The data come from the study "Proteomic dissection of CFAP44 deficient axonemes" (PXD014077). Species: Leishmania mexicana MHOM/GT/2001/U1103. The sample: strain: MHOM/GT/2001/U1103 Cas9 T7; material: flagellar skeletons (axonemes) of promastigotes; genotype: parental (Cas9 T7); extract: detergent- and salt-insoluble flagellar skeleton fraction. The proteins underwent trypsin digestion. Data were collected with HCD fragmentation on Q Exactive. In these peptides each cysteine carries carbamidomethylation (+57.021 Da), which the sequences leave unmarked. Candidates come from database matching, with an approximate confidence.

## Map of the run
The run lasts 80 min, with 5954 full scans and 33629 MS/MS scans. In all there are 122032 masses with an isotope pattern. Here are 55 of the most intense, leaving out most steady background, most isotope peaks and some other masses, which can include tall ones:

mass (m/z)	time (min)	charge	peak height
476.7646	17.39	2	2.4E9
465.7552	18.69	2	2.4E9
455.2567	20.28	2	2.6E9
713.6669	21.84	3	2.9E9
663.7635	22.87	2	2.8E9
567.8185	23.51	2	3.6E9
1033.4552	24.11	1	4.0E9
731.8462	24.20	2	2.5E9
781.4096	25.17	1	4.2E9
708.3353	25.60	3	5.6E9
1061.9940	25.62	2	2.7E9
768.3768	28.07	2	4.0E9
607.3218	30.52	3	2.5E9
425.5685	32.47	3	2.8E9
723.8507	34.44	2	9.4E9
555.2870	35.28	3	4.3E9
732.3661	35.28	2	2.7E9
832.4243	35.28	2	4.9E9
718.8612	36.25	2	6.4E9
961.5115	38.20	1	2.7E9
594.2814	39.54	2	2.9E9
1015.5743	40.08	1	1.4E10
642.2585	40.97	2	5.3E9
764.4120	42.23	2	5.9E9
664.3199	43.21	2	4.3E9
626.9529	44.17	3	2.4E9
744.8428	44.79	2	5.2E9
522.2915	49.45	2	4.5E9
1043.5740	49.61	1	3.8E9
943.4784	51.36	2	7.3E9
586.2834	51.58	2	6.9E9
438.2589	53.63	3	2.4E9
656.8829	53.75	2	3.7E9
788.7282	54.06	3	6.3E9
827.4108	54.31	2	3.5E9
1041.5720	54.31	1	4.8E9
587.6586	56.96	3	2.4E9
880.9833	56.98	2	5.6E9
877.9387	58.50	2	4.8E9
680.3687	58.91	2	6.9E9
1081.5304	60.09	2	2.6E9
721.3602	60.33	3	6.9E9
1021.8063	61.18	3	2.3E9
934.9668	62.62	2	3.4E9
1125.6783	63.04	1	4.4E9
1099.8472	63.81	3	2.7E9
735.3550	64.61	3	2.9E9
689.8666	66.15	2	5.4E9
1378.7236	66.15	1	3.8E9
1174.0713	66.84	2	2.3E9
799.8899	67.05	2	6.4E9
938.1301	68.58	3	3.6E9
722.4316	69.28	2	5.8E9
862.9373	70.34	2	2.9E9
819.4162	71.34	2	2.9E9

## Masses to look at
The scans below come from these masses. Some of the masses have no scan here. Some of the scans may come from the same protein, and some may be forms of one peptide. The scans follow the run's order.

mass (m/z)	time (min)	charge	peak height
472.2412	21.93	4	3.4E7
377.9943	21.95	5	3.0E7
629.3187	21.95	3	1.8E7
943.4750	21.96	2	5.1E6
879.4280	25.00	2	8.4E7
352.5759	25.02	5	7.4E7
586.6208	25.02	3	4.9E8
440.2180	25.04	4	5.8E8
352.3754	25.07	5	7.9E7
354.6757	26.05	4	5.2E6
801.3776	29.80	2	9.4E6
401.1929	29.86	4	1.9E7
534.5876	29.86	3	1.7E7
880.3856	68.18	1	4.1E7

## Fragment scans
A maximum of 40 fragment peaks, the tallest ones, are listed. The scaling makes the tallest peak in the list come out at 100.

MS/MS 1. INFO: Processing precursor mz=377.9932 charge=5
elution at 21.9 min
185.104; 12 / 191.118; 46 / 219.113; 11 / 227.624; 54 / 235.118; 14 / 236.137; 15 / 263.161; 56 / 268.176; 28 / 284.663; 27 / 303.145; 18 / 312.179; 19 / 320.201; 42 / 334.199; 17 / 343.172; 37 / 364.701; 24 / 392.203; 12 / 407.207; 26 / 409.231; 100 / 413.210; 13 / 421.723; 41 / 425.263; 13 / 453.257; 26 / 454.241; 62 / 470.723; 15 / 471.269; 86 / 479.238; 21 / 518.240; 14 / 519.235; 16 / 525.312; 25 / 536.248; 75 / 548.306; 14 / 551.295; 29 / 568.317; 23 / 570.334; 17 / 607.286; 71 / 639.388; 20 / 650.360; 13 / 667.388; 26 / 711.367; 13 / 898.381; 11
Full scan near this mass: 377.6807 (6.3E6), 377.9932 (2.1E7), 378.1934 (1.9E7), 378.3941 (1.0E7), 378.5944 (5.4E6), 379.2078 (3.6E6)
Top hit: KRADPVFDDNYRPHR (high)
Source protein: Flagellum targeting protein kharon1 (LMXM_36_5850, E9AU20)
Annotated peaks:
227.624	b4-NH3++
235.118	PH internal
236.137	b4++
268.176	b2-NH3
284.663	b5++
312.179	y2
334.199	b6++
343.172	RAD internal
364.701	y5++
392.203	y3-NH3
409.231	y3
413.210	y6-NH3++
421.723	y6++
453.257	b4-H2O
454.241	b4-NH3
470.723	y7-NH3++
471.269	b4
479.238	y7++
548.306	y4-NH3
551.295	b5-NH3
568.317	b5
650.360	b6-NH3
667.388	b6
711.367	y5-NH3

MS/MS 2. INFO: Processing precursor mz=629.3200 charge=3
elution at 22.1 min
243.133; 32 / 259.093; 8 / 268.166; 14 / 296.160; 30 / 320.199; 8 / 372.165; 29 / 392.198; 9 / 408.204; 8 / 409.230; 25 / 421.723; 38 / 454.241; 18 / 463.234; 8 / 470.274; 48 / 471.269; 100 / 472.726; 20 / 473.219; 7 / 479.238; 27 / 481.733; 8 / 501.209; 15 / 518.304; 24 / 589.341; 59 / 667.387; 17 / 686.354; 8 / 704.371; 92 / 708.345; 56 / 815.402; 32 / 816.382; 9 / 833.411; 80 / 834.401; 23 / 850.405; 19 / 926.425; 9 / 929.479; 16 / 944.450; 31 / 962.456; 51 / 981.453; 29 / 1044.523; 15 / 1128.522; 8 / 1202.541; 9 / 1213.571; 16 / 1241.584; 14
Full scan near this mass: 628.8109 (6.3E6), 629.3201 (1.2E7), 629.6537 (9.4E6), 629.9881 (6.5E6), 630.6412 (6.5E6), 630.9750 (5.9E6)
Same neutral mass as scan 1, in a different charge state and at about the same time. Shared peaks include scan 1's b4, b6, y3, y6++ and y7++.
Top hit: KRADPVFDDNYRPHR (fairly high)
Source protein: Flagellum targeting protein kharon1 (LMXM_36_5850, E9AU20)
Annotated peaks:
392.198	y3-NH3
409.230	y3
421.723	y6++
454.241	b4-NH3
471.269	b4
479.238	y7++
667.387	b6
708.345	y11++
929.479	b8
1044.523	b9
1202.541	y9-NH3

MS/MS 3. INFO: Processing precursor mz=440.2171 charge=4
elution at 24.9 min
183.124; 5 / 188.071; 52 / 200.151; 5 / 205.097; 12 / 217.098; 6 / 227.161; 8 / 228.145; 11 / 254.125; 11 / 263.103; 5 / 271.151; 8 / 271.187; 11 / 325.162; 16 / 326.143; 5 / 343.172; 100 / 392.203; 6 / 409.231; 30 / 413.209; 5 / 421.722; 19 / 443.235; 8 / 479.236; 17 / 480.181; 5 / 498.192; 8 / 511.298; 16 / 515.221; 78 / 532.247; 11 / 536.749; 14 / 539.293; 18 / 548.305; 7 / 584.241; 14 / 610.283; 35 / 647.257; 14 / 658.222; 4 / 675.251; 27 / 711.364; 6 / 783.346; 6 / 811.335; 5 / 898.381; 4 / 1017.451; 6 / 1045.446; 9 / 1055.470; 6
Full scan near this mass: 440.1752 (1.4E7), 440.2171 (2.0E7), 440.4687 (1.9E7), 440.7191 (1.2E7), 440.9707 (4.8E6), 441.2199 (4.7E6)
Relative to scan 1, the neutral mass is about 128.09 Da lighter. Shared peaks include scan 1's y3, y6++ and y7++. Moved by the same mass: that scan's b4 to 343.172 (b3 here), b6 to 539.293 (b5 here).
Top hit: RADPVFDDNYRPHR (high)
Source protein: Flagellum targeting protein kharon1 (LMXM_36_5850, E9AU20)
Annotated peaks:
200.151	a2
228.145	b2
263.103	FD internal
325.162	b3-H2O
326.143	b3-NH3
343.172	b3
392.203	y3-NH3
409.231	y3
413.209	y6-NH3++
421.722	y6++
479.236	y7++
511.298	a5
536.749	y8++
539.293	b5
548.305	y4-NH3
610.283	y9++
711.364	y5-NH3
1055.470	y8-NH3

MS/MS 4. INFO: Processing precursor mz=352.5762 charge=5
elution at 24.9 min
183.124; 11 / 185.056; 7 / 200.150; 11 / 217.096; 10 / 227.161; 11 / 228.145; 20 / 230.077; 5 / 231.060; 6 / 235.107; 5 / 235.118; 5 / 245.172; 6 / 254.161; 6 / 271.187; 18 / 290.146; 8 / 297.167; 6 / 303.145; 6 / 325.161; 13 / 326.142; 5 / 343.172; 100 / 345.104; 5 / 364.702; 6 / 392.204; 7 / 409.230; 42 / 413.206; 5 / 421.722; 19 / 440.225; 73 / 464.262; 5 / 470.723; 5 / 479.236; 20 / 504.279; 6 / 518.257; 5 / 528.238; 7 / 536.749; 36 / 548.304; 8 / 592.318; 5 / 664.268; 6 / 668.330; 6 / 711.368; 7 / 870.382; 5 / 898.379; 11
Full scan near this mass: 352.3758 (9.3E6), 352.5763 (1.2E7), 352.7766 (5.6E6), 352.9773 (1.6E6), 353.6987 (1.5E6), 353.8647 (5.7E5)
Top hit: RADPVFDDNYRPHR via the M+1 peak (high)
Source protein: Flagellum targeting protein kharon1 (LMXM_36_5850, E9AU20)
Annotated peaks:
200.150	a2
228.145	b2
230.077	DN internal
231.060	DD internal
235.118	PH internal
254.161	RP internal
325.161	b3-H2O
326.142	b3-NH3
343.172	b3
345.104	DDN internal
364.702	y5++
392.204	y3-NH3
409.230	y3
413.206	y6-NH3++
421.722	y6++
440.225	b4
470.723	y7-NH3++
479.236	y7++
528.238	y8-NH3++
536.749	y8++
548.304	y4-NH3
711.368	y5-NH3

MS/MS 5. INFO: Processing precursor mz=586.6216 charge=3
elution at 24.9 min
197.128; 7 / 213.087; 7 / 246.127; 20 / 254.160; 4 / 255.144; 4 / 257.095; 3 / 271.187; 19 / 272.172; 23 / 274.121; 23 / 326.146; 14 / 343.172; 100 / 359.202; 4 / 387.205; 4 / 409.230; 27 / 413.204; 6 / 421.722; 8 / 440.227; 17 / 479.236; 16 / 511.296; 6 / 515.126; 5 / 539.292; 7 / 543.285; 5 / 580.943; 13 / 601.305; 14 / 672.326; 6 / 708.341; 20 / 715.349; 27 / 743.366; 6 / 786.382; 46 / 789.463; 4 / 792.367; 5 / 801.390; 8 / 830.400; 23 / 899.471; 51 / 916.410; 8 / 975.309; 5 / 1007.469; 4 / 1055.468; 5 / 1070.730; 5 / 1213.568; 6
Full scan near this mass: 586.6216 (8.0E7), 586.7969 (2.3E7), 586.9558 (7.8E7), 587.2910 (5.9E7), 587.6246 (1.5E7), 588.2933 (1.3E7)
Same neutral mass as scan 3, in a different charge state and at about the same time. Shared peaks include that scan's b3, b5, y3, y6++ and y7++.
Top hit: RADPVFDDNYRPHR (high)
Source protein: Flagellum targeting protein kharon1 (LMXM_36_5850, E9AU20)
Annotated peaks:
197.128	PV internal
213.087	DP internal
254.160	RP internal
326.146	b3-NH3
343.172	b3
409.230	y3
413.204	y6-NH3++
421.722	y6++
440.227	b4
479.236	y7++
511.296	a5
539.292	b5
580.943	precursor-NH3+++
708.341	y11++
792.367	b13++
801.390	b7
916.410	b8
1055.468	y8-NH3
Looks chimeric with: ETLSAEAAEPR, charge 2, m/z 587.29; its peaks: y2 272.172, y5 543.285, y6 672.326, y7 743.366, y8 830.400

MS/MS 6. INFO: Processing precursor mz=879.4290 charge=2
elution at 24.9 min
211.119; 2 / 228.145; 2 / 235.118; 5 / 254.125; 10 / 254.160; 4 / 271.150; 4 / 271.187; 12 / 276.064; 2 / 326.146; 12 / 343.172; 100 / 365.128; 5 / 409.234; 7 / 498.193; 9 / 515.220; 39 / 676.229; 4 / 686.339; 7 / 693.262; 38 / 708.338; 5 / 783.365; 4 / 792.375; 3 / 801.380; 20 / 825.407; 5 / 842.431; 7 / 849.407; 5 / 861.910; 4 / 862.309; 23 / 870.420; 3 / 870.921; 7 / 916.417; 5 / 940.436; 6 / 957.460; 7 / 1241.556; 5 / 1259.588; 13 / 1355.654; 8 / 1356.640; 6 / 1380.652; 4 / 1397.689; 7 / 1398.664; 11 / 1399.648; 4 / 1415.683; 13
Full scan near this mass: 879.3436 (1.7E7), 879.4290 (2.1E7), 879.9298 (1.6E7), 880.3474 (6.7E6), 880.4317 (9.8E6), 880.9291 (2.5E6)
Same neutral mass as scan 5, in a different charge state and at about the same time. Shared peaks include that scan's b3, b7, b8, b13++, y3 and y11++.
Top hit: RADPVFDDNYRPHR (fairly high)
Source protein: Flagellum targeting protein kharon1 (LMXM_36_5850, E9AU20)
Annotated peaks:
211.119	b2-NH3
228.145	b2
235.118	PH internal
254.160	RP internal
326.146	b3-NH3
343.172	b3
409.234	y3
708.338	y11++
783.365	b7-H2O
792.375	b13++
801.380	b7
825.407	y6-NH3
842.431	y6
870.420	precursor-H2O++
870.921	precursor-NH3++
916.417	b8
940.436	y7-NH3
957.460	y7
1397.689	y11-H2O
1398.664	y11-NH3
1415.683	y11

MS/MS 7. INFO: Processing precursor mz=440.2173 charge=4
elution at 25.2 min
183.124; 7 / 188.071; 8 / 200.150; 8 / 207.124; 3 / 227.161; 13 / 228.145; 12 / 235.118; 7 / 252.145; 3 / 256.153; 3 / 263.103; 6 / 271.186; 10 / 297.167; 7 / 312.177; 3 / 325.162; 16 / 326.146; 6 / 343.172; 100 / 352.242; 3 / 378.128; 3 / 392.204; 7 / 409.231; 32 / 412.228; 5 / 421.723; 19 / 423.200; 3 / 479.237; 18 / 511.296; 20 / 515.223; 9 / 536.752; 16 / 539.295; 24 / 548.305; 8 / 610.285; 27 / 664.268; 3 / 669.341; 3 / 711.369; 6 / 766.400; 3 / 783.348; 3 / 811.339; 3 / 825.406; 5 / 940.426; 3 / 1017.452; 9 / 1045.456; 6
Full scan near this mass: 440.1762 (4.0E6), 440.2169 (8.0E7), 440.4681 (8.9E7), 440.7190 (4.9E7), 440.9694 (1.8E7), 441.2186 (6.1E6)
The same precursor as scan 3 and at about the same time. Recurring here: that scan's b2, b3, b5, y3, y6++, y7++, y8++ and y9++.
Top hit: RADPVFDDNYRPHR (high)
Source protein: Flagellum targeting protein kharon1 (LMXM_36_5850, E9AU20)
Annotated peaks:
200.150	a2
207.124	PH-CO internal
228.145	b2
235.118	PH internal
263.103	FD internal
312.177	y2
325.162	b3-H2O
326.146	b3-NH3
343.172	b3
378.128	FDD internal
392.204	y3-NH3
409.231	y3
421.723	y6++
423.200	b4-NH3
479.237	y7++
511.296	a5
536.752	y8++
539.295	b5
548.305	y4-NH3
610.285	y9++
669.341	b6-NH3
711.369	y5-NH3
825.406	y6-NH3

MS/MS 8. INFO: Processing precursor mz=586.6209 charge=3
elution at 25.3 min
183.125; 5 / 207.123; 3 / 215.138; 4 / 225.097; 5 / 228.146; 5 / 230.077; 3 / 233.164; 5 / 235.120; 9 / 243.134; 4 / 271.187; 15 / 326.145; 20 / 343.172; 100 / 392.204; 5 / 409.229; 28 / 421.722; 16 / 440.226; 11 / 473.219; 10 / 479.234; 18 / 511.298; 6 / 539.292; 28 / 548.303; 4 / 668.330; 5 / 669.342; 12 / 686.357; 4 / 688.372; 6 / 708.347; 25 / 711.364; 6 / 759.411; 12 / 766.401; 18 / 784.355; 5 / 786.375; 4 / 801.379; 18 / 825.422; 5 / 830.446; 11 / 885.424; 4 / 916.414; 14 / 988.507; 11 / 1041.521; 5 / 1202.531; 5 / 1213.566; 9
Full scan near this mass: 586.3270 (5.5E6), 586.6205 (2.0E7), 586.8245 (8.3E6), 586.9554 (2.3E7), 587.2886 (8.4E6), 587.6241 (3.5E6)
Same neutral mass as scan 7, in a different charge state and at about the same time. Recurring here: that scan's b2, b3, b5, y3, y6++ and y7++.
Top hit: RADPVFDDNYRPHR (high)
Source protein: Flagellum targeting protein kharon1 (LMXM_36_5850, E9AU20)
Annotated peaks:
207.123	PH-CO internal
228.146	b2
230.077	DN internal
235.120	PH internal
326.145	b3-NH3
343.172	b3
392.204	y3-NH3
409.229	y3
421.722	y6++
440.226	b4
479.234	y7++
511.298	a5
539.292	b5
548.303	y4-NH3
669.342	b6-NH3
686.357	b6
708.347	y11++
711.364	y5-NH3
784.355	b7-NH3
801.379	b7
825.422	y6-NH3
916.414	b8
1202.531	y9-NH3

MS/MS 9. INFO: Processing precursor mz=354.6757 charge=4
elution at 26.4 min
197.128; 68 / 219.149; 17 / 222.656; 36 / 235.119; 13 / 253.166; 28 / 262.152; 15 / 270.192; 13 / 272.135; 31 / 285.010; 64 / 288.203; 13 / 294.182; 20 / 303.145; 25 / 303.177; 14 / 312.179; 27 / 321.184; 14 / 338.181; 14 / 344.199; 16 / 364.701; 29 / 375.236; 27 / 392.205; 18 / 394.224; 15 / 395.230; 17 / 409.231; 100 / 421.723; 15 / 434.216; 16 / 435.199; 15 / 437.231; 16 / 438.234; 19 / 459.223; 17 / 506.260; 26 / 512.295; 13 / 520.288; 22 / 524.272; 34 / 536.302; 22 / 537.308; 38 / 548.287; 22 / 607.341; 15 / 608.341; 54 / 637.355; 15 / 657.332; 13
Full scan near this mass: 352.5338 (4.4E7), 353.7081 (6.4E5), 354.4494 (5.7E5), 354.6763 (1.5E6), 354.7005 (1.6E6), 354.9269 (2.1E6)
Against scan 3, this peptide measures about 342.17 Da lighter. The peaks in common include that scan's y3 and y6++. Shifted by that mass: that scan's b5 to 197.128 (b2 here).
Top hit: PVFDDNYRPHR (high)
Source protein: Flagellum targeting protein kharon1 (LMXM_36_5850, E9AU20)
Annotated peaks:
197.128	b2
312.179	y2
344.199	b3
364.701	y5++
392.205	y3-NH3
409.231	y3
421.723	y6++
434.216	NYR internal
459.223	b4

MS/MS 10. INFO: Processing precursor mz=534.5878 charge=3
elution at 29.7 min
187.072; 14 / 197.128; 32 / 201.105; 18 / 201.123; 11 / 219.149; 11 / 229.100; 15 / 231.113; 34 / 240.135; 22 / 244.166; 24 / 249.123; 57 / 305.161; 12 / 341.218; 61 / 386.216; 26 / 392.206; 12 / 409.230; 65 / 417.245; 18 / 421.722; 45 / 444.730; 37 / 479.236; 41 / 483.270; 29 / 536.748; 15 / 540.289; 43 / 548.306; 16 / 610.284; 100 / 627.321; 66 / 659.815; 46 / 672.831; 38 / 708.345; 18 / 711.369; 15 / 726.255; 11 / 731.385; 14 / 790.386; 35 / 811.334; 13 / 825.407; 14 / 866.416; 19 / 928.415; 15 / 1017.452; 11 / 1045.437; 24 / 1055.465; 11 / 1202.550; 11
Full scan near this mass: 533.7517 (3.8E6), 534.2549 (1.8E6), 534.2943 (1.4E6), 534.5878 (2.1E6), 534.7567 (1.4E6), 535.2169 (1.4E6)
Compared with scan 3, the neutral mass is about 156.10 Da lighter. Recurring here: scan 3's y3, y6++, y7++, y8++ and y9++. Moved by the same mass: scan 3's b3 to 187.072 (b2 here).
Top hit: ADPVFDDNYRPHR (high)
Source protein: Flagellum targeting protein kharon1 (LMXM_36_5850, E9AU20)
Annotated peaks:
187.072	b2
392.206	y3-NH3
409.230	y3
421.722	y6++
479.236	y7++
536.748	y8++
548.306	y4-NH3
610.284	y9++
659.815	y10++
708.345	y11++
711.369	y5-NH3
825.407	y6-NH3
1055.465	y8-NH3

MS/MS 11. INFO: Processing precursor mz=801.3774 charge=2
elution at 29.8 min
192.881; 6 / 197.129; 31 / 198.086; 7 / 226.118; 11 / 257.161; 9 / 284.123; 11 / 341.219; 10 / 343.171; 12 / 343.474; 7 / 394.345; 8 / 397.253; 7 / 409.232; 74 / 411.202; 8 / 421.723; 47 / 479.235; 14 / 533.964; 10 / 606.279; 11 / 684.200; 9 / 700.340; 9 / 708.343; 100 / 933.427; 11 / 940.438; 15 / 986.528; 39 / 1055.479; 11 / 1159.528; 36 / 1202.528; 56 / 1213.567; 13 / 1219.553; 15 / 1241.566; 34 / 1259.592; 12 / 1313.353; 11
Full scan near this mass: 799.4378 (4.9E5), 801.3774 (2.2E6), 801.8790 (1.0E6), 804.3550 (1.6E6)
The same neutral mass as scan 10, in a different charge state and at about the same time. Recurring here: scan 10's y3, y6++, y7++ and y11++.
Top hit: ADPVFDDNYRPHR (high)
Source protein: Flagellum targeting protein kharon1 (LMXM_36_5850, E9AU20)
Annotated peaks:
197.129	PV internal
284.123	b3
409.232	y3
421.723	y6++
479.235	y7++
708.343	y11++
940.438	y7-NH3
1202.528	y9-NH3
1219.553	y9

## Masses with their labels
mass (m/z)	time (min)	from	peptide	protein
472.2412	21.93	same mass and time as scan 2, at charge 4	KRADPVFDDNYRPHR	Flagellum targeting protein kharon1 (E9AU20)
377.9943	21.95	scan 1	KRADPVFDDNYRPHR	Flagellum targeting protein kharon1 (E9AU20)
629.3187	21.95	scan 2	KRADPVFDDNYRPHR	Flagellum targeting protein kharon1 (E9AU20)
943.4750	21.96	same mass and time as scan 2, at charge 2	KRADPVFDDNYRPHR	Flagellum targeting protein kharon1 (E9AU20)
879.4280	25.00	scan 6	RADPVFDDNYRPHR	Flagellum targeting protein kharon1 (E9AU20)
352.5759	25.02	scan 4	RADPVFDDNYRPHR via the M+1 peak	Flagellum targeting protein kharon1 (E9AU20)
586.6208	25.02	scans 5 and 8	RADPVFDDNYRPHR	Flagellum targeting protein kharon1 (E9AU20)
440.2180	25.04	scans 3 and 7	RADPVFDDNYRPHR	Flagellum targeting protein kharon1 (E9AU20)
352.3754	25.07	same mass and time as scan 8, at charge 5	RADPVFDDNYRPHR	Flagellum targeting protein kharon1 (E9AU20)
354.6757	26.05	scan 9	PVFDDNYRPHR	Flagellum targeting protein kharon1 (E9AU20)
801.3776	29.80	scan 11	ADPVFDDNYRPHR	Flagellum targeting protein kharon1 (E9AU20)
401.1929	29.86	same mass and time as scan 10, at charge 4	ADPVFDDNYRPHR	Flagellum targeting protein kharon1 (E9AU20)
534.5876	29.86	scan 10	ADPVFDDNYRPHR	Flagellum targeting protein kharon1 (E9AU20)
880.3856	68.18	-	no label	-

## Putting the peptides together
- Scans 1, 2, 3, 4, 5, 6, 7, 8, 9, 10 and 11: 4 peptides of Flagellum targeting protein kharon1 (LMXM_36_5850, E9AU20). These scans cover residues 438-452 of its 520 residues.